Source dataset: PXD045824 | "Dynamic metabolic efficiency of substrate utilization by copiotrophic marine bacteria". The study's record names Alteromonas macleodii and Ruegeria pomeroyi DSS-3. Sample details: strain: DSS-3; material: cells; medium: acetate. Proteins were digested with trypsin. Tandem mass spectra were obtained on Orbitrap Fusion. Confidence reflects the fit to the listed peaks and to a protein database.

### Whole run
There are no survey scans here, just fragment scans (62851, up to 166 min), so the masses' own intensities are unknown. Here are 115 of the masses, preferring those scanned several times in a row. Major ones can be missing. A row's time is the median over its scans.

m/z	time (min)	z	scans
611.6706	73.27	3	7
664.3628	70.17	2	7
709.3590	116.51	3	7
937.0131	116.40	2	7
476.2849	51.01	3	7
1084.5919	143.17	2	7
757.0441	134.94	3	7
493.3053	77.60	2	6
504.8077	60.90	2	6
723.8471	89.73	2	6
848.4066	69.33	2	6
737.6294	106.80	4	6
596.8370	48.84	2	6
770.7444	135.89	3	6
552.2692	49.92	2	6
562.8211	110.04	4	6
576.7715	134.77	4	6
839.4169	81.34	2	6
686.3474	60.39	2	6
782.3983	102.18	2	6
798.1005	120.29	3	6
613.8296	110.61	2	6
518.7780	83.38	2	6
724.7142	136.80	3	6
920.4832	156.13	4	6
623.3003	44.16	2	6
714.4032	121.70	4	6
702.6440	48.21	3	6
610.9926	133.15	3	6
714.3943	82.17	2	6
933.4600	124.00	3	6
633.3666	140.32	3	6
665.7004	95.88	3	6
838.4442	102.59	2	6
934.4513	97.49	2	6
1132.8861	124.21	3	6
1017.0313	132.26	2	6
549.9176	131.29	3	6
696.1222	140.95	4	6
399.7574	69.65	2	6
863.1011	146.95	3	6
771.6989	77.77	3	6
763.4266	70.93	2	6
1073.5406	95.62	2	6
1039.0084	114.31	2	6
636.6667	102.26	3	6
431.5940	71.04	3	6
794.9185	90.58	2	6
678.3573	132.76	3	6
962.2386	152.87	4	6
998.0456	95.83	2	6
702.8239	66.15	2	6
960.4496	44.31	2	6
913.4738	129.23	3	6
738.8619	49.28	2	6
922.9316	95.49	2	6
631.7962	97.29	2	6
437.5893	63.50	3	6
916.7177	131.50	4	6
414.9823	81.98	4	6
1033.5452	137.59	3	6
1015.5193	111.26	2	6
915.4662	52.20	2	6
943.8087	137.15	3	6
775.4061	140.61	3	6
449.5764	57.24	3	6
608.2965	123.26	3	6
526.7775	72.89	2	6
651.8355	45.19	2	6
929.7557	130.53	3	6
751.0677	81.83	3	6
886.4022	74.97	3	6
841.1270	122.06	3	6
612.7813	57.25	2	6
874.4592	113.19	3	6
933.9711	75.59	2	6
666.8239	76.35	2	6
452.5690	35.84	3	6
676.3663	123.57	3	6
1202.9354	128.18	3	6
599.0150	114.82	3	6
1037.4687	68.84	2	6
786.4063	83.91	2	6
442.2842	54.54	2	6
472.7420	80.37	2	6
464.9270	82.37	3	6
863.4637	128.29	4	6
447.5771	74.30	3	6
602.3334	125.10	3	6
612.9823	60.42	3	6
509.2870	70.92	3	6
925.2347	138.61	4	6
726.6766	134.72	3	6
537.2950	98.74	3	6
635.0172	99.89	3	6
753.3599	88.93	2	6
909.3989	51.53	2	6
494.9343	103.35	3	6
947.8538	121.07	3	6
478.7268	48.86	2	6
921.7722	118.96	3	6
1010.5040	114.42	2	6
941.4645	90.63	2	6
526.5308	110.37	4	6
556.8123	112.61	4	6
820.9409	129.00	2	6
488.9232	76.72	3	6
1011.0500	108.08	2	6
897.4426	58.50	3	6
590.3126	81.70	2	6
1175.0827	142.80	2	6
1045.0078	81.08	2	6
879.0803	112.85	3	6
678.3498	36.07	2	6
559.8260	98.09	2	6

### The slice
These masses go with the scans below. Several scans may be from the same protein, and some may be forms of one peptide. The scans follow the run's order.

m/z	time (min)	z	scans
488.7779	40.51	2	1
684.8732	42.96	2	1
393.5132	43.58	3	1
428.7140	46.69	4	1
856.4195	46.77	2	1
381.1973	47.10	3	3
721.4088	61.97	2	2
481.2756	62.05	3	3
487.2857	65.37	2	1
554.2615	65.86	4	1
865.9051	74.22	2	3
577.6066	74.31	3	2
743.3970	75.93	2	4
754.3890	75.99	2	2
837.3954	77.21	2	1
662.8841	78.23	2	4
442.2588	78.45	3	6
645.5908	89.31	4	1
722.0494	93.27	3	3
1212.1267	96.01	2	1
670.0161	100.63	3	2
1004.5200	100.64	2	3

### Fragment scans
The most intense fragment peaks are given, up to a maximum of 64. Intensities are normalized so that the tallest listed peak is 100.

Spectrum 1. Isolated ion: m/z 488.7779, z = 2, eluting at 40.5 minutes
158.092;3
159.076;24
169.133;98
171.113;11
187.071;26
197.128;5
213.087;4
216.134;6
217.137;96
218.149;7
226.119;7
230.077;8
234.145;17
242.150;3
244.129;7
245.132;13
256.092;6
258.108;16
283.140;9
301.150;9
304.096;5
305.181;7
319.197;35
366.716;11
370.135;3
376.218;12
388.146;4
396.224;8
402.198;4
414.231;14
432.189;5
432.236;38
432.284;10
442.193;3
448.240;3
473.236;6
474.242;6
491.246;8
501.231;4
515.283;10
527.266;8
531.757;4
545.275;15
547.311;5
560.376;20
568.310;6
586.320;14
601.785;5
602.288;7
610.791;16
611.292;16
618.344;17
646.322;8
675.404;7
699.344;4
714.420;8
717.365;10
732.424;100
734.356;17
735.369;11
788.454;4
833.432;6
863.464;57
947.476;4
Leading candidate: IMGDKITAK
Confidence: 99%
Source protein: Biotin carboxylase (accC, Q5LUP3)
Assignments: 732.424 is y7, 217.137 is a2, 863.464 is y8, 432.236 is y8++, 319.197 is y3, 560.376 is y5, 545.275 is b5, 414.231 is GDKI internal, 245.132 is b2, 366.716 is y7++, 432.284 is y4, 301.150 is GDK internal, 527.266 is b5-H2O, 714.420 is y7-H2O, 218.149 is y2, 675.404 is y6, 244.129 is DK internal, 216.134 is DK-CO internal, 432.189 is MGDK internal, 304.096 is MGD internal
Probably co-isolated: AGIGTDNVDKDAASK/3 at m/z 487.91, with 234.145 is y2, 242.150 is b3, 305.181 is y3, 376.218 is y4, 491.246 is y5, 833.432 is y8, 947.476 is y9

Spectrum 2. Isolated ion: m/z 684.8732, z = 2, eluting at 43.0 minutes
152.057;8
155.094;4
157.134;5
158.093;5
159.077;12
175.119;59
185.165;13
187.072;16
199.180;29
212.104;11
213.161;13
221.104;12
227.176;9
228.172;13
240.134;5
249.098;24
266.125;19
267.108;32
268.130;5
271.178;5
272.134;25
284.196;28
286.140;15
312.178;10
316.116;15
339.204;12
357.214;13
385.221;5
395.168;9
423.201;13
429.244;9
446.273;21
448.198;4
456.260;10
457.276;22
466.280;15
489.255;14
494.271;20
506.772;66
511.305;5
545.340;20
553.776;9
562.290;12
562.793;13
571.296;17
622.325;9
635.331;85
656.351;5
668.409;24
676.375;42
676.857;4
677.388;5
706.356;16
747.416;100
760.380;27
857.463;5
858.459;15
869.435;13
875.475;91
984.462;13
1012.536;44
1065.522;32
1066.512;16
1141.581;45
Leading candidate: VKEHQAMVSALR
Confidence: 99%
Source protein: Sec translocon accessory complex subunit YajC (yajC, Q5LR10)
Assignments: 747.416 is y7, 875.475 is y8, 635.331 is y11++, 506.772 is y9++, 175.119 is y1, 1141.581 is y10, 1012.536 is y9, 676.375 is y6, 267.108 is EH internal, 249.098 is EH-H2O internal, 446.273 is y4, 494.271 is b4, 545.340 is y5, 266.125 is HQ internal, 571.296 is y10++, 466.280 is a4, 858.459 is y8-NH3, 357.214 is b3, 228.172 is b2, 562.793 is y10-H2O++ M+1, 562.290 is y10-H2O++, 159.077 is SA internal, 339.204 is b3-H2O, 622.325 is b5, 395.168 is EHQ internal, 429.244 is y4-NH3, 857.463 is y8-H2O, 158.093 is y1-NH3, 271.178 is y2-NH3

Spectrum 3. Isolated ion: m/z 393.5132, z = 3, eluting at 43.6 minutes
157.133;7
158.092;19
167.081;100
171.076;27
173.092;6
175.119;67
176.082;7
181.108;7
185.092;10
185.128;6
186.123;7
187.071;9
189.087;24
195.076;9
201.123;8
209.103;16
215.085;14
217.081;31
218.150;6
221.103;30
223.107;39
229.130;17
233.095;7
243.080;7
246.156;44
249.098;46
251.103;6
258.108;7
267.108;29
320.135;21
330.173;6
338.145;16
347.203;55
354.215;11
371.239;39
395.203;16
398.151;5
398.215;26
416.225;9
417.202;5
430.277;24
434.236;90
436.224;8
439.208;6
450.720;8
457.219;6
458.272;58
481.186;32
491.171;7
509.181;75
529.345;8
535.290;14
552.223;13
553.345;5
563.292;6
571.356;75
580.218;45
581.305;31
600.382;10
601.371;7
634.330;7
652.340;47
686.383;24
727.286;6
Leading candidate: EMEHAFSTAR
Confidence: 99%
Source protein: Biotin carboxylase (accC, Q5LUP3)
Assignments: 434.236 is y4, 509.181 is b4-H2O, 175.119 is y1, 347.203 is y3, 652.340 is y6, 580.218 is b5-H2O, 246.156 is y2, 581.305 is y5, 320.135 is EHA-H2O internal, 158.092 is y1-NH3, 229.130 is y2-NH3, 395.203 is y7++, 338.145 is EHA internal, 416.225 is y4-H2O, 450.720 is y8-H2O++, 634.330 is y6-H2O, 243.080 is b2-H2O, 233.095 is a2, 727.286 is b6-H2O, 330.173 is y3-NH3, 563.292 is y5-H2O, 398.151 is MEH internal
Probably co-isolated: ADAVALAR/2 at m/z 393.73, with 187.071 is b2, 258.108 is b3, 430.277 is y4, 529.345 is y5, 600.382 is y6

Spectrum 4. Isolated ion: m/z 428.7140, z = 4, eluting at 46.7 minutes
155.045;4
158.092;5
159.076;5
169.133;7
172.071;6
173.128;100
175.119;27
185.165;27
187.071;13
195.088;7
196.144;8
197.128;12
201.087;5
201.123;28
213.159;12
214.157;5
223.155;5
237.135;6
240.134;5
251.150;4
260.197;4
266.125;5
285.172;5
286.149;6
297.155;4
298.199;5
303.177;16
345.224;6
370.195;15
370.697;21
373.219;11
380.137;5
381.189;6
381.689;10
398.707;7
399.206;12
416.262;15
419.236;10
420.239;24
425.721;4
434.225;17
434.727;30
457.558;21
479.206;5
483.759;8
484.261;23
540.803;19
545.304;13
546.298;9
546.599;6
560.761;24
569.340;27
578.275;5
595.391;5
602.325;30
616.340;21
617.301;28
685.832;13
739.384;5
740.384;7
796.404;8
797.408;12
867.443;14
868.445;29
Leading candidate: GNAVHLGERDC[Carbamidomethyl]SLQR
Confidence: 99%
Source protein: Biotin carboxylase (accC, Q5LUP3)
Assignments: 617.301 is y10++, 175.119 is y1, 560.761 is y9++, 457.558 is y11+++, 303.177 is y2, 416.262 is y3, 685.832 is y11++, 172.071 is b2, 286.149 is y2-NH3, 158.092 is y1-NH3, 155.045 is b2-NH3
Probably co-isolated: TVIVAGHGAEAVR/3 at m/z 427.24, with 201.123 is b2, 345.224 is y3, 545.304 is y5, 602.325 is y6, 739.384 is y7, 796.404 is y8, 867.443 is y9

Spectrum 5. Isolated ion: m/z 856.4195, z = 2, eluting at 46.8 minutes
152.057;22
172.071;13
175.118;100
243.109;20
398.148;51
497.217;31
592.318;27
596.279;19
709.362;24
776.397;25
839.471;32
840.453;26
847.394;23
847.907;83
Leading candidate: GNAVHLGERDC[Carbamidomethyl]SLQR
Confidence: 90%
Source protein: Biotin carboxylase (accC, Q5LUP3)
Assignments: 175.118 is y1, 847.907 is prec-NH3++, 592.318 is b6, 243.109 is b3, 596.279 is b11-H2O++, 172.071 is b2

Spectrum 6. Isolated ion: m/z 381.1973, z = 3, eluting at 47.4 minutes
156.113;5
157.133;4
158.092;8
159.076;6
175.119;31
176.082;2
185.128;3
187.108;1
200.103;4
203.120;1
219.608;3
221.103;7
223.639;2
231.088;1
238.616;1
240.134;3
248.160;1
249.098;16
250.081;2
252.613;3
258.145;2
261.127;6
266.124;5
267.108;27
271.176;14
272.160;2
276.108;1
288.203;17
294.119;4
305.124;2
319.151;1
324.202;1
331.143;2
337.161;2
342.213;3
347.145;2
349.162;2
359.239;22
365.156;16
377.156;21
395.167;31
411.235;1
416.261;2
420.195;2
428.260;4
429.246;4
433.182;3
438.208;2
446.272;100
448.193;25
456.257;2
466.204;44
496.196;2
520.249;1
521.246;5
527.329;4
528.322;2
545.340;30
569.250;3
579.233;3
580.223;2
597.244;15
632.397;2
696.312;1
Relative to scan 2, this peptide measures about 227.16 Da lighter. The peaks in common include that scan's y1, y4 and y5. Shifted by that mass: scan 2's b4 to 267.108 (b2 here), b5 to 395.167 (b3 here).
Leading candidate: EHQAMVSALR
Confidence: 99%
Source protein: Sec translocon accessory complex subunit YajC (yajC, Q5LR10)
Assignments: 446.272 is y4, 466.204 is b4, 395.167 is b3, 175.119 is y1, 545.340 is y5, 267.108 is b2, 448.193 is b4-H2O, 359.239 is y3, 377.156 is b3-H2O, 288.203 is y2, 249.098 is b2-H2O, 597.244 is b5, 271.176 is y2-NH3, 158.092 is y1-NH3, 159.076 is SA internal, 266.124 is HQ internal, 429.246 is y4-NH3, 157.133 is AL-CO internal, 200.103 is QA internal, 527.329 is y5-H2O, 428.260 is y4-H2O, 342.213 is y3-NH3, 569.250 is a5, 240.134 is VSA-H2O internal, 579.233 is b5-H2O, 185.128 is AL internal, 331.143 is QAM internal, 337.161 is HQA internal, 223.639 is y4++, 580.223 is b5-NH3, 438.208 is a4, 272.160 is SAL internal, 258.145 is VSA internal, 187.108 is VS internal, 696.312 is b6

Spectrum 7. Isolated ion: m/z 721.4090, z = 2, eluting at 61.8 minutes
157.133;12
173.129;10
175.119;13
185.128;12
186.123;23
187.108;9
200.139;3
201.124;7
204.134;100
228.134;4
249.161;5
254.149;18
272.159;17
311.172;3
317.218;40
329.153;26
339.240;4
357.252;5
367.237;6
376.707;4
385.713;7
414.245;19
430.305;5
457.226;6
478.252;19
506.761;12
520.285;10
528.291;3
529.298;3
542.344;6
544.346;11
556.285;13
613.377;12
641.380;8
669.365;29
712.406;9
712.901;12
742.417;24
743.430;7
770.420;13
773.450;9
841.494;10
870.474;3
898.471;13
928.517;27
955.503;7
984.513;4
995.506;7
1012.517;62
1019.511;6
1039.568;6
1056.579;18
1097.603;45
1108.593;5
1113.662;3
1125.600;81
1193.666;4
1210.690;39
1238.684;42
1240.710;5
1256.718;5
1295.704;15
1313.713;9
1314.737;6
Leading candidate: RGDQVITQGGLIGK
Confidence: 99%
Source protein: Sec translocon accessory complex subunit YajC (yajC, Q5LR10)
Assignments: 204.134 is y2, 1125.600 is b11, 1012.517 is b10, 1097.603 is a11, 1238.684 is b12, 317.218 is y3, 1210.690 is y12-H2O, 669.365 is b6, 329.153 is b3, 742.417 is a7, 186.123 is y2-H2O, 478.252 is b9++, 1295.704 is b13, 556.285 is b5, 770.420 is b7, 898.471 is b8, 506.761 is b10++, 712.901 is prec-NH3++, 544.346 is y6, 773.450 is y8, 187.108 is y2-NH3, 712.406 is prec-H2O++, 385.713 is b7++, 955.503 is b9, 430.305 is y4, 376.707 is b7-H2O++, 228.134 is QV internal, 870.474 is a8, 528.291 is a5, 200.139 is QV-CO internal, 1113.662 is y11

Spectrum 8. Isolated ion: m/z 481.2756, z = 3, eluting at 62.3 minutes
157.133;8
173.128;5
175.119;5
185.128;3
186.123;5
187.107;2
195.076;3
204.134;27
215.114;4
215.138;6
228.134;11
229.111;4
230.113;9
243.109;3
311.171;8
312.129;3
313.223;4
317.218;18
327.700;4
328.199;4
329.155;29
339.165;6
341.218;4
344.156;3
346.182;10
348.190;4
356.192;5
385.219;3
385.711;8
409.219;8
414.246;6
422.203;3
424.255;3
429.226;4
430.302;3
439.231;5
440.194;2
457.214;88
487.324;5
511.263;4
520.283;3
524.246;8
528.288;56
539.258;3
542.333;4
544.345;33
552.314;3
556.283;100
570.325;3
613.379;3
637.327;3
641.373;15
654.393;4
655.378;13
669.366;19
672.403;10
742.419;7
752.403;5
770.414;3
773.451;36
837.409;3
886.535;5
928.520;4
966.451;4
The same neutral mass as scan 7, in a different charge state and at about the same time. Recurring here: scan 7's b6, b7, b7++, y2, y3, y4, y6 and y8.
Leading candidate: RGDQVITQGGLIGK
Confidence: 99%
Source protein: Sec translocon accessory complex subunit YajC (yajC, Q5LR10)
Assignments: 556.283 is b5, 457.214 is b4, 528.288 is a5, 773.451 is y8, 544.345 is y6, 329.155 is b3, 204.134 is y2, 669.366 is b6, 317.218 is y3, 641.373 is a6, 655.378 is y7-NH3, 228.134 is QV internal, 672.403 is y7, 230.113 is TQ internal, 385.711 is b7++, 742.419 is a7, 215.138 is IT internal, 487.324 is y5, 186.123 is y2-H2O, 886.535 is y9, 752.403 is b7-H2O, 356.192 is QGGL internal, 341.218 is QVI internal, 229.111 is b4++, 344.156 is TQGG internal, 770.414 is b7, 243.109 is QGG internal, 430.302 is y4, 312.129 is b3-NH3, 539.258 is b5-NH3, 187.107 is y2-NH3
Probably co-isolated: FDSKEEALDYAR/3 at m/z 481.90, with 175.119 is y1, 409.219 is y3, 524.246 is y4, 637.327 is y5, 837.409 is y7, 966.451 is y8

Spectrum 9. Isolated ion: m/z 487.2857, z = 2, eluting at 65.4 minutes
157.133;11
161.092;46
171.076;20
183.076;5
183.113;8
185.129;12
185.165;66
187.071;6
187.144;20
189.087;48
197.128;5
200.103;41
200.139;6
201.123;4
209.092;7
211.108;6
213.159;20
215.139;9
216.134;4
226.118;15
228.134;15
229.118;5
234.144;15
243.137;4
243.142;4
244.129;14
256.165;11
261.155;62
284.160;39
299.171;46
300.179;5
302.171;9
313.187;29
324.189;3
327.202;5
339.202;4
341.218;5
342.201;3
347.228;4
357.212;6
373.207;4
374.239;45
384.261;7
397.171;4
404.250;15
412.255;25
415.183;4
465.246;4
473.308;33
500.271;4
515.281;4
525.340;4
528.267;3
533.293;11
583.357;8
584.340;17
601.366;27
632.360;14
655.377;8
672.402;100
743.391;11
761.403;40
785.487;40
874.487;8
Leading candidate: STIAQVLNK
Confidence: 99%
Source protein: Sec translocon accessory complex subunit YajC (yajC, Q5LR10)
Assignments: 672.402 is y6, 261.155 is y2, 189.087 is b2, 299.171 is AQV internal, 161.092 is a2, 374.239 is y3, 200.103 is AQ internal, 785.487 is y7, 284.160 is b3-H2O, 473.308 is y4, 313.187 is IAQ internal, 601.366 is y5, 412.255 is IAQV internal, 187.144 is TI-CO internal, 171.076 is b2-H2O, 584.340 is y5-NH3, 228.134 is QV internal, 244.129 is y2-NH3, 185.129 is IA internal, 157.133 is IA-CO internal, 302.171 is b3, 215.139 is TI internal, 655.377 is y6-NH3, 200.139 is QV-CO internal, 357.212 is y3-NH3, 197.128 is TI-H2O internal, 327.202 is VLN internal, 341.218 is QVL internal, 373.207 is b4
Probably co-isolated: VIEVEGLSK/2 at m/z 487.28, with 213.159 is b2, 234.144 is y2, 342.201 is b3, 347.228 is y3, 404.250 is y4, 533.293 is y5, 632.360 is y6, 761.403 is y7, 874.487 is y8

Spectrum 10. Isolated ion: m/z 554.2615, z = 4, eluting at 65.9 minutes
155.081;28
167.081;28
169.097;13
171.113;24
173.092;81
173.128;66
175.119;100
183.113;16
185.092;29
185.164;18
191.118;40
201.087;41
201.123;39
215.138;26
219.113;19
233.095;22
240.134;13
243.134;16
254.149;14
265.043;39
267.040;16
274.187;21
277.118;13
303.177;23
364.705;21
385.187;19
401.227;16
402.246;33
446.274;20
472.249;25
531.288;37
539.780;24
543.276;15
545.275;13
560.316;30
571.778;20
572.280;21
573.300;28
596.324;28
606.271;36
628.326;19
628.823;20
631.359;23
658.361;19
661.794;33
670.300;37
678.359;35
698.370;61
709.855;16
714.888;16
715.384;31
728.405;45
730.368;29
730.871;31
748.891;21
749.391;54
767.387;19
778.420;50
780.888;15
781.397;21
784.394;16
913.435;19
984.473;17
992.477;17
Leading candidate: EMGIATVAVHSTADSDAM[Oxidation]HVR
Confidence: 45%
Other candidates: EM[Oxidation]GIATVAVHSTADSDAMHVR (prob. 10%)
Source protein: Biotin carboxylase (accC, Q5LUP3), if the peptide is right
Assignments under the best match: 175.119 is y1, 539.780 is b11-H2O++, 233.095 is a2, 274.187 is y2

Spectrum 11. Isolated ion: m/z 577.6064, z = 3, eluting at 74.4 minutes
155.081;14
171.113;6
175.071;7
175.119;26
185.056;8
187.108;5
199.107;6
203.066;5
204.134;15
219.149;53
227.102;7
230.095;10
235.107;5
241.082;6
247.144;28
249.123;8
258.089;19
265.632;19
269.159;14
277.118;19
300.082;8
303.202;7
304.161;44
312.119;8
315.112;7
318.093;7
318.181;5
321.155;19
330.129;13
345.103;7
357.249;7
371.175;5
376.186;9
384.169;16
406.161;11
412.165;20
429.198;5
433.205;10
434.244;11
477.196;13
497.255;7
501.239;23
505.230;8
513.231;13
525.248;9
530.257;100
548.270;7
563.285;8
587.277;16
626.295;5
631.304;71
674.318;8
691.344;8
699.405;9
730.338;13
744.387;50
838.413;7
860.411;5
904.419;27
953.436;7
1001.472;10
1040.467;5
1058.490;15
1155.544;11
Leading candidate: VFEEAPGPC[Carbamidomethyl]ITPEER
Confidence: 99%
Source protein: Biotin carboxylase (accC, Q5LUP3)
Assignments: 530.257 is y4, 631.304 is y5, 219.149 is a2, 744.387 is y6, 304.161 is y2, 247.144 is b2, 904.419 is y7, 175.119 is y1, 501.239 is y8++, 412.165 is PGPC[Carbamidomethyl] internal, 277.118 is FE internal, 258.089 is PC[Carbamidomethyl] internal, 265.632 is y4++, 1058.490 is y9, 155.081 is PG internal, 330.129 is EEA internal, 730.338 is b7, 477.196 is FEEA internal, 513.231 is y4-NH3, 406.161 is FEE internal, 1155.544 is y10, 230.095 is PC[Carbamidomethyl]-CO internal, 1001.472 is y8, 433.205 is y3, 525.248 is PGPC[Carbamidomethyl]I internal, 376.186 is b3, 249.123 is FE-CO internal, 505.230 is b4, 312.119 is EEA-H2O internal, 227.102 is PE internal, 315.112 is GPC[Carbamidomethyl] internal, 171.113 is TP-CO internal, 199.107 is TP internal, 371.175 is PC[Carbamidomethyl]I internal, 626.295 is PGPC[Carbamidomethyl]IT internal

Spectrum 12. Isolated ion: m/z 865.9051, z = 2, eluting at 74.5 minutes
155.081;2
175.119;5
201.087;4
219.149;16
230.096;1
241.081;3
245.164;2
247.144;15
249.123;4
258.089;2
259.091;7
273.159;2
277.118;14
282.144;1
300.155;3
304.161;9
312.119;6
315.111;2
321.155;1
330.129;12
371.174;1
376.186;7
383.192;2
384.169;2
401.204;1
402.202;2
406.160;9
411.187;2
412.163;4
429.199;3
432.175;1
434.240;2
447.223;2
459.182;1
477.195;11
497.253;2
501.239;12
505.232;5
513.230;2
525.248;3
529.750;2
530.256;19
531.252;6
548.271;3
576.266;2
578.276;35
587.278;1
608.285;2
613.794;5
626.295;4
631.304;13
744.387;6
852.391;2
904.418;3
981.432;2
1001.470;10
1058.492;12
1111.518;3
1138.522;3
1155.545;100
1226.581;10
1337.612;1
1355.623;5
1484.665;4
Same neutral mass as scan 11, at another charge and at about the same time. Shared peaks include that scan's y4, y5, y6, y7, y8, y8++, y9 and y10.
Leading candidate: VFEEAPGPC[Carbamidomethyl]ITPEER
Confidence: 99%
Source protein: Biotin carboxylase (accC, Q5LUP3)
Assignments: 1155.545 is y10, 578.276 is y10++, 530.256 is y4, 219.149 is a2, 247.144 is b2, 277.118 is FE internal, 631.304 is y5, 330.129 is EEA internal, 1058.492 is y9, 501.239 is y8++, 477.195 is FEEA internal, 1226.581 is y11, 1001.470 is y8, 406.160 is FEE internal, 304.161 is y2, 376.186 is b3, 259.091 is EE internal, 312.119 is EEA-H2O internal, 744.387 is y6, 613.794 is y11++, 1355.623 is y12, 505.232 is b4, 175.119 is y1, 1484.665 is y13, 249.123 is FE-CO internal, 626.295 is PGPC[Carbamidomethyl]IT internal, 412.163 is PGPC[Carbamidomethyl] internal, 201.087 is EA internal, 548.271 is a5, 525.248 is PGPC[Carbamidomethyl]I internal, 1138.522 is y10-NH3, 904.418 is y7, 241.081 is EE-H2O internal, 155.081 is PG internal, 529.750 is y9++, 258.089 is PC[Carbamidomethyl] internal, 576.266 is b5, 315.111 is GPC[Carbamidomethyl] internal, 513.230 is y4-NH3, 371.174 is PC[Carbamidomethyl]I internal, 1337.612 is y12-H2O, 230.096 is PC[Carbamidomethyl]-CO internal

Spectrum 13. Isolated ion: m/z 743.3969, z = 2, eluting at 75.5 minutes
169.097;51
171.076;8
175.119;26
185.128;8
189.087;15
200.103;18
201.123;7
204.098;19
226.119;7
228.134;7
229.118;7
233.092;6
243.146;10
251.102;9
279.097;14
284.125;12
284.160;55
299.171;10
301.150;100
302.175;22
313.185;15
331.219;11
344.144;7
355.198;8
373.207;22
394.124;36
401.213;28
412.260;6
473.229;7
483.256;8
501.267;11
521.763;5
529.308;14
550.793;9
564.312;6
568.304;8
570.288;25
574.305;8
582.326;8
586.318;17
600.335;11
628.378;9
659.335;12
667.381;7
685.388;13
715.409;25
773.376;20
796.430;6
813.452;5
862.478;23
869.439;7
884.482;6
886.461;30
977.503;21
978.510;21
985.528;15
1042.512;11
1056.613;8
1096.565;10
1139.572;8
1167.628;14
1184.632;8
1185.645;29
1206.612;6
Against scan 9, the neutral mass is about 512.22 Da heavier. Recurring here: that scan's b2 and b4. Moved by the same mass: scan 9's y2 to 773.376 (y7 here), y3 to 886.461 (y8 here), y4 to 985.528 (y9 here), y6 to 1184.632 (y11 here).
Leading candidate: STIAQVLNKTEPAN
Confidence: 99%
Source protein: Sec translocon accessory complex subunit YajC (yajC, Q5LR10)
Assignments: 301.150 is y3, 284.160 is b3-H2O, 169.097 is PA internal, 886.461 is y8, 1185.645 is b11, 373.207 is b4, 773.376 is y7, 204.098 is y2, 200.103 is AQ internal, 189.087 is b2, 985.528 is y9, 313.185 is IAQ internal, 1167.628 is b11-H2O, 284.125 is y3-NH3, 659.335 is y6, 600.335 is b6, 501.267 is b5, 243.146 is NK internal, 1096.565 is y10-NH3, 299.171 is AQV internal, 582.326 is b6-H2O, 1184.632 is y11, 355.198 is b4-H2O, 185.128 is IA internal, 171.076 is b2-H2O, 483.256 is b5-H2O, 228.134 is QV internal, 869.439 is y8-NH3
Probably co-isolated: YDDLDFSVKPER/2 at m/z 742.35, with 175.119 is y1, 279.097 is b2, 394.124 is b3, 401.213 is y3, 529.308 is y4, 628.378 is y5, 715.409 is y6, 862.478 is y7, 977.503 is y8

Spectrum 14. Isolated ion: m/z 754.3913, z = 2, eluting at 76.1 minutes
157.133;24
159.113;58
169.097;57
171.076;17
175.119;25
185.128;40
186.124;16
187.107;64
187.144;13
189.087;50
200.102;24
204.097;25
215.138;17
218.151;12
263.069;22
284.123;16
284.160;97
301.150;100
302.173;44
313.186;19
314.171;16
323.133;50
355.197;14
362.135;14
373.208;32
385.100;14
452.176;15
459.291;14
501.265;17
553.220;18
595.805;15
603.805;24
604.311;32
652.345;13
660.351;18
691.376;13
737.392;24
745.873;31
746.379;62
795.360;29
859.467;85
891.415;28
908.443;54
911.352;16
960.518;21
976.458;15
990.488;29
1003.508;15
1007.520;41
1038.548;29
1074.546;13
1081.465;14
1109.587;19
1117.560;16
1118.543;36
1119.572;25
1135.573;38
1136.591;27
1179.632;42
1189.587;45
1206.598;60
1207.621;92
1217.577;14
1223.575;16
Relative to scan 13, the neutral mass is about 21.99 Da heavier. Recurring here: that scan's b2, b4, b5, y2 and y3. Moved by the same mass: scan 13's b11 to 1207.621, y7 to 795.360, y8 to 908.443, y9 to 1007.520, y11 to 1206.598.
Leading candidate: STIAQVLNKTEPAN + a sodium ion in place of a proton (+21.982 Da) (site open)
Confidence: 90%
Source protein: Sec translocon accessory complex subunit YajC (yajC, Q5LR10)
Assignments: 301.150 is y3, 284.160 is b3-H2O, 1207.621 is b11, 1206.598 is y11, 169.097 is PA internal, 908.443 is y8, 189.087 is b2, 1189.587 is y11-NH3, 302.173 is b3, 1179.632 is a11, 1007.520 is y9, 185.128 is IA internal, 1135.573 is y10, 1118.543 is y10-NH3, 373.208 is b4, 604.311 is b11++, 745.873 is prec-NH3++, 795.360 is y7, 990.488 is y9-NH3, 891.415 is y8-NH3, 204.097 is y2, 157.133 is IA-CO internal, 603.805 is y11++, 200.102 is AQ internal, 313.186 is IAQ internal, 553.220 is y5, 660.351 is y12++, 171.076 is b2-H2O, 215.138 is TI internal, 501.265 is b5, 1117.560 is y10-H2O, 284.123 is y3-NH3, 452.176 is y4, 595.805 is b11-NH3++, 355.197 is b4-H2O, 187.144 is TI-CO internal

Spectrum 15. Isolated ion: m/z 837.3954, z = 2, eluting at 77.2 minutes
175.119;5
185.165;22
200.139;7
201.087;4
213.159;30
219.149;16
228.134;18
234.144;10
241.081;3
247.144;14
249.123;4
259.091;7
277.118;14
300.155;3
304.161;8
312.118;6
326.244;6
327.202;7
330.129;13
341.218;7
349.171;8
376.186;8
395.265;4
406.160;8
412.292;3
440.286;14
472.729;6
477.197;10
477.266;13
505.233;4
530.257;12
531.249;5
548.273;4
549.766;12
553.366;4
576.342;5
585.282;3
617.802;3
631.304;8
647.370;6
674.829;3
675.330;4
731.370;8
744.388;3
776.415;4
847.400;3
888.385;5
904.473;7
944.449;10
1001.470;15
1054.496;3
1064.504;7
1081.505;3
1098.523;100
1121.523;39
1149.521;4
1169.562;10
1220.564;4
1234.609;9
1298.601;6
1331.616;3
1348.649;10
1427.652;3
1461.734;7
Compared with scan 12, this peptide measures about 57.02 Da lighter. The peaks in common include that scan's b2, b3, b4, y1, y2, y4, y5 and y6. Moved by the same mass, divided by the ion's charge: scan 12's y7 to 847.400, y8 to 944.449, y8++ to 472.729, y9 to 1001.470, y10 to 1098.523.
Leading candidate: VFEEAPGPCITPEER
Confidence: 99%
Source protein: Biotin carboxylase (accC, Q5LUP3)
Assignments: 1098.523 is y10, 219.149 is a2, 1001.470 is y9, 247.144 is b2, 277.118 is FE internal, 330.129 is EEA internal, 549.766 is y10++, 530.257 is y4, 944.449 is y8, 477.197 is FEEA internal, 1169.562 is y11, 406.160 is FEE internal, 376.186 is b3, 304.161 is y2, 631.304 is y5, 259.091 is EE internal, 312.118 is EEA-H2O internal, 472.729 is y8++, 1298.601 is y12, 175.119 is y1, 249.123 is FE-CO internal, 201.087 is EA internal, 505.233 is b4, 1081.505 is y10-NH3, 744.388 is y6, 1427.652 is y13, 847.400 is y7, 241.081 is EE-H2O internal, 585.282 is y11++

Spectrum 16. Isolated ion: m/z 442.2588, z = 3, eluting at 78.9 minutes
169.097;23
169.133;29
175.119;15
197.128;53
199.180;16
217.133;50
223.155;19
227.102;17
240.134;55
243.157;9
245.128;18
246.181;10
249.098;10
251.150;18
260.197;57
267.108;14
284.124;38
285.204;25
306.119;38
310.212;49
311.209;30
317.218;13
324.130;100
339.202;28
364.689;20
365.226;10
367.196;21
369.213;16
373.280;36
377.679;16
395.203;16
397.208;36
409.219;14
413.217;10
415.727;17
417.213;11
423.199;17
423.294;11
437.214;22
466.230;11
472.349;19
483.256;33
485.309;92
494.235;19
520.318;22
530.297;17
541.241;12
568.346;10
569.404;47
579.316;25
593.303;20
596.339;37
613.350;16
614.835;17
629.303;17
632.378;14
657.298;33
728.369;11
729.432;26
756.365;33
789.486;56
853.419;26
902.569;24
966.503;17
Leading candidate: VGEHIGYPVIIK
Confidence: 99%
Source protein: Biotin carboxylase (accC, Q5LUP3)
Assignments: 324.130 is GEH internal, 260.197 is y2, 789.486 is y7, 310.212 is PVI internal, 569.404 is y5, 306.119 is GEH-H2O internal, 373.280 is y3, 756.365 is b7, 853.419 is b8, 285.204 is y5++, 902.569 is y8, 520.318 is y9++, 437.214 is GEHI internal, 593.303 is b6, 472.349 is y4, 423.199 is b4, 613.350 is y11++, 395.203 is a4, 417.213 is GYPV internal, 728.369 is a7, 423.294 is PVII internal
Probably co-isolated: KAPEGLPFPAAVK/3 at m/z 442.26, with 246.181 is y2, 317.218 is y3, 483.256 is b5, 485.309 is y5, 596.339 is b6, 632.378 is y6, 729.432 is y7

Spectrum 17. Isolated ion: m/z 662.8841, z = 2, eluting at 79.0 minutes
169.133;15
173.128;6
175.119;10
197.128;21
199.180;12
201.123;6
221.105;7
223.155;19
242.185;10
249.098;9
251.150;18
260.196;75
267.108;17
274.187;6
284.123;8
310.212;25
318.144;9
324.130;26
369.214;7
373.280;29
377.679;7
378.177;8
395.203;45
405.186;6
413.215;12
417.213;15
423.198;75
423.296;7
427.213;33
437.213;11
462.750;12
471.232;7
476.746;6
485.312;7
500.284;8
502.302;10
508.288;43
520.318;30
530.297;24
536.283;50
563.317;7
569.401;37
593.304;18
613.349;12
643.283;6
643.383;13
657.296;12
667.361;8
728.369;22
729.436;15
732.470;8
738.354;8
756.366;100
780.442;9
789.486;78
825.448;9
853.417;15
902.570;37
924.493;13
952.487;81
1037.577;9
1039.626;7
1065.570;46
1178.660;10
Same neutral mass as scan 16, at another charge and at about the same time. Recurring here: scan 16's b8, y2, y3, y5, y7, y8, y9++ and y11++.
Leading candidate: VGEHIGYPVIIK
Confidence: 99%
Source protein: Biotin carboxylase (accC, Q5LUP3)
Assignments: 756.366 is b7, 952.487 is b9, 789.486 is y7, 423.198 is b4, 260.196 is y2, 536.283 is b5, 1065.570 is b10, 395.203 is a4, 508.288 is a5, 569.401 is y5, 902.570 is y8, 427.213 is b8++, 520.318 is y9++, 373.280 is y3, 324.130 is GEH internal, 310.212 is PVI internal, 728.369 is a7, 197.128 is PV internal, 223.155 is HI-CO internal, 593.304 is b6, 251.150 is HI internal, 267.108 is EH internal, 417.213 is GYPV internal, 169.133 is PV-CO internal, 853.417 is b8, 924.493 is a9, 613.349 is y11++, 437.213 is GEHI internal, 242.185 is y2-H2O, 1178.660 is b11, 1037.577 is a10, 318.144 is GYP internal, 249.098 is EH-H2O internal, 738.354 is b7-H2O, 732.470 is y6, 471.232 is HIGY internal, 1039.626 is y9, 423.296 is PVII internal, 405.186 is b4-H2O, 476.746 is b9++

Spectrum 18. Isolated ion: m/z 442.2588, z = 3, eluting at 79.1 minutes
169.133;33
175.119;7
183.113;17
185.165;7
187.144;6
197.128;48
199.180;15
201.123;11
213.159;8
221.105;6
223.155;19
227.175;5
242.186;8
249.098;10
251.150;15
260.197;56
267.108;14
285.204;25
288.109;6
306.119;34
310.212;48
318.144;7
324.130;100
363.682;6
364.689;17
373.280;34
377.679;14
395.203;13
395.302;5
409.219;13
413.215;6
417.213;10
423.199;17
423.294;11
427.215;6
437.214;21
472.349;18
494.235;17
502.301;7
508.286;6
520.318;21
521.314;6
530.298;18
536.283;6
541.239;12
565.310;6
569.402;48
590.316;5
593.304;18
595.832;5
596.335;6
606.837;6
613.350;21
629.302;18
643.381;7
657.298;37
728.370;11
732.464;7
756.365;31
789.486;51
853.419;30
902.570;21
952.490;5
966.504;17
Same precursor as scan 16 and at about the same time. Recurring here: that scan's y3, y4, y5, y5++, y7, y8, y9++ and y11++.
Leading candidate: VGEHIGYPVIIK
Confidence: 99%
Source protein: Biotin carboxylase (accC, Q5LUP3)
Assignments: 324.130 is GEH internal, 260.197 is y2, 789.486 is y7, 310.212 is PVI internal, 569.402 is y5, 373.280 is y3, 306.119 is GEH-H2O internal, 756.365 is b7, 853.419 is b8, 285.204 is y5++, 520.318 is y9++, 437.214 is GEHI internal, 902.570 is y8, 613.350 is y11++, 593.304 is b6, 472.349 is y4, 423.199 is b4, 395.203 is a4, 728.370 is a7, 423.294 is PVII internal, 417.213 is GYPV internal, 242.186 is y2-H2O, 318.144 is GYP internal, 732.464 is y6, 536.283 is b5, 187.144 is y3++, 565.310 is a6, 427.215 is b8++, 508.286 is a5, 952.490 is b9

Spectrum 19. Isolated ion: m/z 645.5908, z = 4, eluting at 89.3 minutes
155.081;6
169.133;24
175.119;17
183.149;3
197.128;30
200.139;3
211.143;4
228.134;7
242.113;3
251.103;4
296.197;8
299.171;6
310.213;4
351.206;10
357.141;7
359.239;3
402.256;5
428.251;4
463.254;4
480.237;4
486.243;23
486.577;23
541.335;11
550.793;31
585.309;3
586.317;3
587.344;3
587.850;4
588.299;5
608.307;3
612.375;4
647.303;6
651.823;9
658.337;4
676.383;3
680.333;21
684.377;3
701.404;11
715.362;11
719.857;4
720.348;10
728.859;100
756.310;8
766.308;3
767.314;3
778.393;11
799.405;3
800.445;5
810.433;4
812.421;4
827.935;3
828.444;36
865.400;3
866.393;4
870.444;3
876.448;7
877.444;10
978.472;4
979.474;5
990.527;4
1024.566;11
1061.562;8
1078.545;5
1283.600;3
Leading candidate: DTAKELGIPVVPGSDGGVADVAEARR
Confidence: 99%
Source protein: Biotin carboxylase (accC, Q5LUP3)
Assignments: 728.859 is y15++, 828.444 is b8, 550.793 is y11++, 197.128 is PV internal, 169.133 is PV-CO internal, 486.577 is y15+++ M+1, 486.243 is y15+++, 680.333 is y14++, 175.119 is y1, 715.362 is b7, 701.404 is y6, 778.393 is y16++, 1024.566 is b10, 351.206 is y6++, 720.348 is y15-NH3++, 651.823 is y13++, 296.197 is PVV internal, 357.141 is PGSD internal, 228.134 is GVA internal, 876.448 is y18++, 155.081 is PG internal, 402.256 is y3, 800.445 is a8, 719.857 is y15-H2O++, 463.254 is b9++, 810.433 is b8-H2O, 428.251 is KELG internal, 310.213 is IPV internal, 211.143 is IP internal, 658.337 is b6, 608.307 is y12++, 870.444 is y8-NH3, 684.377 is y6-NH3, 585.309 is y5-NH3, 183.149 is IP-CO internal, 827.935 is y17++, 200.139 is AK internal, 242.113 is PGS internal, 799.405 is y7-NH3

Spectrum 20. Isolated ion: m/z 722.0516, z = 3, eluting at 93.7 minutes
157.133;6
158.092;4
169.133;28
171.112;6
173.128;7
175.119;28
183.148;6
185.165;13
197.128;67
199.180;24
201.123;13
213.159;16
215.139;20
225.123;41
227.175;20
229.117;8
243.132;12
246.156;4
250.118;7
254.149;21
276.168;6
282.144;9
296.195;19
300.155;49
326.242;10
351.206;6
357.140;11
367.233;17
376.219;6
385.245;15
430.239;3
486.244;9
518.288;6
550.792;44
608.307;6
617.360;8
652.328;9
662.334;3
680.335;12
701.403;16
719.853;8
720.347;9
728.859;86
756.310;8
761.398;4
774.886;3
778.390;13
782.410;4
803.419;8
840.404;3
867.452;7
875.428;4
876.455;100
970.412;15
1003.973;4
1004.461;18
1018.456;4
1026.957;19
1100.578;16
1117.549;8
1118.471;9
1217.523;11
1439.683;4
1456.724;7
Compared with scan 19, this peptide measures about 415.20 Da lighter. Shared peaks include that scan's y6, y6++, y11++, y12++, y14++, y15++, y16++ and y18++. Shifted by that mass: that scan's b6 to 243.132 (b2 here), b7 to 300.155 (b3 here).
Leading candidate: ELGIPVVPGSDGGVADVAEARR
Confidence: 90%
Source protein: Biotin carboxylase (accC, Q5LUP3)
Assignments: 876.455 is y18++, 728.859 is y15++, 197.128 is PV internal, 300.155 is b3, 550.792 is y11++, 225.123 is b2-H2O, 175.119 is y1, 169.133 is PV-CO internal, 254.149 is VPG internal, 215.139 is a2, 296.195 is PVV internal, 367.233 is GIPV internal, 701.403 is y6, 1100.578 is y11, 778.390 is y16++, 243.132 is b2, 680.335 is y14++, 357.140 is PGSD internal, 282.144 is b3-H2O, 720.347 is y15-NH3++, 719.853 is y15-H2O++, 1456.724 is y15, 867.452 is y18-H2O++, 171.112 is LG internal, 351.206 is y6++, 608.307 is y12++, 1439.683 is y15-NH3, 158.092 is y1-NH3

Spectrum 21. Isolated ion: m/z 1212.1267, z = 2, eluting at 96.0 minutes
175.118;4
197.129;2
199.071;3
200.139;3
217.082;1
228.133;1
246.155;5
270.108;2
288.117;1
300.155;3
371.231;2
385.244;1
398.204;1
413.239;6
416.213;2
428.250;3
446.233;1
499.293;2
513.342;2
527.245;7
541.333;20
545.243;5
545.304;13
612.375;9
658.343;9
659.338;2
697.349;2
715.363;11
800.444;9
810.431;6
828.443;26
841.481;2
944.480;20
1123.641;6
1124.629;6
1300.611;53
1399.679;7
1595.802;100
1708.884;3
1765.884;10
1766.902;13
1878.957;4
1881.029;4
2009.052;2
Relative to scan 19, the neutral mass is about 156.10 Da lighter. Recurring here: scan 19's b6, b7, b8 and y1. Shifted by that mass: scan 19's y3 to 246.155 (y2 here), y6 to 545.304 (y5 here).
Leading candidate: DTAKELGIPVVPGSDGGVADVAEAR
Confidence: 99%
Source protein: Biotin carboxylase (accC, Q5LUP3)
Assignments: 1595.802 is y17, 1300.611 is y14, 828.443 is b8, 944.480 is y10, 545.304 is y5, 1766.902 is y19 M+1, 715.363 is b7, 1765.884 is y19, 658.343 is b6, 1399.679 is y15, 527.245 is b5-H2O, 810.431 is b8-H2O, 413.239 is ELGI internal, 1123.641 is b11, 246.155 is y2, 1878.957 is b20, 175.118 is y1, 300.155 is ELG internal, 200.139 is AK internal, 428.250 is KELG internal, 199.071 is b2-H2O, 1708.884 is y18, 416.213 is b4, 270.108 is b3-H2O, 197.129 is PV internal, 371.231 is KEL internal, 697.349 is b7-H2O, 217.082 is b2, 446.233 is y4, 288.117 is b3, 398.204 is b4-H2O, 228.133 is GVA internal

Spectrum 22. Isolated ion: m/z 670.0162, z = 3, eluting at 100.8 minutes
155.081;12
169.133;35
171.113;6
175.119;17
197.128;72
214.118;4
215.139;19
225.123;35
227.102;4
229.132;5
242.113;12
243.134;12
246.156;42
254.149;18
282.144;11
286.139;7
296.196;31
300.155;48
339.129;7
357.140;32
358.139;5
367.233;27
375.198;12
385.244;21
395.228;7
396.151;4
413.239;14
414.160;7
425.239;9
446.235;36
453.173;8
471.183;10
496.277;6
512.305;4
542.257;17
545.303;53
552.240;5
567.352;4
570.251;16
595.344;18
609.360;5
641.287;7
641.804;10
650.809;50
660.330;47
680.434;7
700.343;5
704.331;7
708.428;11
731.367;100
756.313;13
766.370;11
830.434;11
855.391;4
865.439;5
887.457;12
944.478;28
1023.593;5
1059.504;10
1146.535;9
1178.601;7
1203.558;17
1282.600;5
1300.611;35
Relative to scan 20, the neutral mass is about 156.11 Da lighter. Recurring here: that scan's b2, b3 and y1. Moved by the same mass, divided by the ion's charge: scan 20's y6 to 545.303 (y5 here), y11 to 944.478 (y10 here), y15 to 1300.611 (y14 here), y15++ to 650.809 (y14++ here), y16++ to 700.343 (y15++ here).
Leading candidate: ELGIPVVPGSDGGVADVAEAR
Confidence: 99%
Source protein: Biotin carboxylase (accC, Q5LUP3)
Assignments: 731.367 is y7, 197.128 is PV internal, 545.303 is y5, 650.809 is y14++, 300.155 is b3, 660.330 is y6, 246.156 is y2, 446.235 is y4, 169.133 is PV-CO internal, 225.123 is b2-H2O, 1300.611 is y14, 357.140 is PGSD internal, 296.196 is PVV internal, 944.478 is y10, 367.233 is GIPV internal, 385.244 is a4, 215.139 is a2, 254.149 is VPG internal, 1203.558 is y13, 175.119 is y1, 413.239 is b4, 375.198 is y3, 887.457 is y9, 243.134 is b2, 242.113 is PGS internal, 155.081 is PG internal, 282.144 is b3-H2O, 830.434 is y8, 708.428 is b7, 641.804 is y14-H2O++, 1059.504 is y11, 471.183 is PGSDGG internal, 1146.535 is y12, 395.228 is b4-H2O, 414.160 is PGSDG internal, 1178.601 is b13, 680.434 is a7, 286.139 is VAD internal, 171.113 is LG internal, 609.360 is b6, 1282.600 is y14-H2O, 229.132 is y2-NH3, 700.343 is y15++, 214.118 is GGV internal

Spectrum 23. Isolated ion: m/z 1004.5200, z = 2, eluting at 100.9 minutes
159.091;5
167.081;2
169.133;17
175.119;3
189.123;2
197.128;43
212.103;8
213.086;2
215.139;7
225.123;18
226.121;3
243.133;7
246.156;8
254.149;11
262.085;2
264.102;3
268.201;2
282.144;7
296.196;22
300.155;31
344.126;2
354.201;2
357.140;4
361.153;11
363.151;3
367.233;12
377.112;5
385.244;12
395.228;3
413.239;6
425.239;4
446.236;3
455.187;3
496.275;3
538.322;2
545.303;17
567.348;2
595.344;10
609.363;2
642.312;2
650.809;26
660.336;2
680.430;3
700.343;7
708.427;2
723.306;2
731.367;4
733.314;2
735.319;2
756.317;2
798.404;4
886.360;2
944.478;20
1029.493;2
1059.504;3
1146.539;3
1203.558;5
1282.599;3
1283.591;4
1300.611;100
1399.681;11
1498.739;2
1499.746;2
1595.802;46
Same neutral mass as scan 22, at another charge and at about the same time. Recurring here: that scan's y7, y10, y11, y12, y13, y14, y14++ and y15++.
Leading candidate: ELGIPVVPGSDGGVADVAEAR
Confidence: 99%
Source protein: Biotin carboxylase (accC, Q5LUP3)
Assignments: 1300.611 is y14, 1595.802 is y17, 197.128 is PV internal, 300.155 is b3, 650.809 is y14++, 296.196 is PVV internal, 944.478 is y10, 225.123 is b2-H2O, 169.133 is PV-CO internal, 545.303 is y5, 385.244 is a4, 367.233 is GIPV internal, 254.149 is VPG internal, 1399.681 is y15, 246.156 is y2, 700.343 is y15++, 282.144 is b3-H2O, 215.139 is a2, 243.133 is b2, 413.239 is b4, 1203.558 is y13, 357.140 is PGSD internal, 731.367 is y7, 798.404 is y17++, 1283.591 is y14-NH3, 395.228 is b4-H2O, 1059.504 is y11, 1282.599 is y14-H2O, 680.430 is a7, 175.119 is y1, 1146.539 is y12, 446.236 is y4, 708.427 is b7, 1499.746 is y16 M+1, 1498.739 is y16, 660.336 is y6, 609.363 is b6

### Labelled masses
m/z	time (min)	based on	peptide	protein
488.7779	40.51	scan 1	IMGDKITAK	accC
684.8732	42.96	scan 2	VKEHQAMVSALR	yajC
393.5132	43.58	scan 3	EMEHAFSTAR	accC
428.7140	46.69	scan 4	GNAVHLGERDC[Carbamidomethyl]SLQR	accC
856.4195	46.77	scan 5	GNAVHLGERDC[Carbamidomethyl]SLQR	accC
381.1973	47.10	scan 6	EHQAMVSALR	yajC
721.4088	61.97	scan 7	RGDQVITQGGLIGK	yajC
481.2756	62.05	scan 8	RGDQVITQGGLIGK	yajC
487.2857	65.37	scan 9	STIAQVLNK	yajC
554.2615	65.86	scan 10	EMGIATVAVHSTADSDAM[Oxidation]HVR (only a guess)	accC, if the peptide is right
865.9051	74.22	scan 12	VFEEAPGPC[Carbamidomethyl]ITPEER	accC
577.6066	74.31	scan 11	VFEEAPGPC[Carbamidomethyl]ITPEER	accC
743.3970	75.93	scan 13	STIAQVLNKTEPAN	yajC
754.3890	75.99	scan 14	STIAQVLNKTEPAN plus a sodium ion in place of a proton (+21.982 Da), site not determined	yajC
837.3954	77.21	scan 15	VFEEAPGPCITPEER	accC
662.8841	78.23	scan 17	VGEHIGYPVIIK	accC
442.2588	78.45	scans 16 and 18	VGEHIGYPVIIK	accC
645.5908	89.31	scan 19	DTAKELGIPVVPGSDGGVADVAEARR	accC
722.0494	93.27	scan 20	ELGIPVVPGSDGGVADVAEARR	accC
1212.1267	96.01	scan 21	DTAKELGIPVVPGSDGGVADVAEAR	accC
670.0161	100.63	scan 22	ELGIPVVPGSDGGVADVAEAR	accC
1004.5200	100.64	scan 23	ELGIPVVPGSDGGVADVAEAR	accC

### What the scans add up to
- Scans 1, 3, 4, 5, 11, 12, 15, 16, 17, 18, 19, 20, 21, 22 and 23: 9 peptides of Biotin carboxylase (accC, Q5LUP3). These scans cover residues 112-158, 176-185, 219-233 and 238-252 of its 449 residues. Scan 10 may belong here too.
- Scans 2, 6, 7, 8, 9, 13 and 14: 5 peptides of Sec translocon accessory complex subunit YajC (yajC, Q5LR10). These scans cover residues 58-83 and 108-121 of its 121 residues.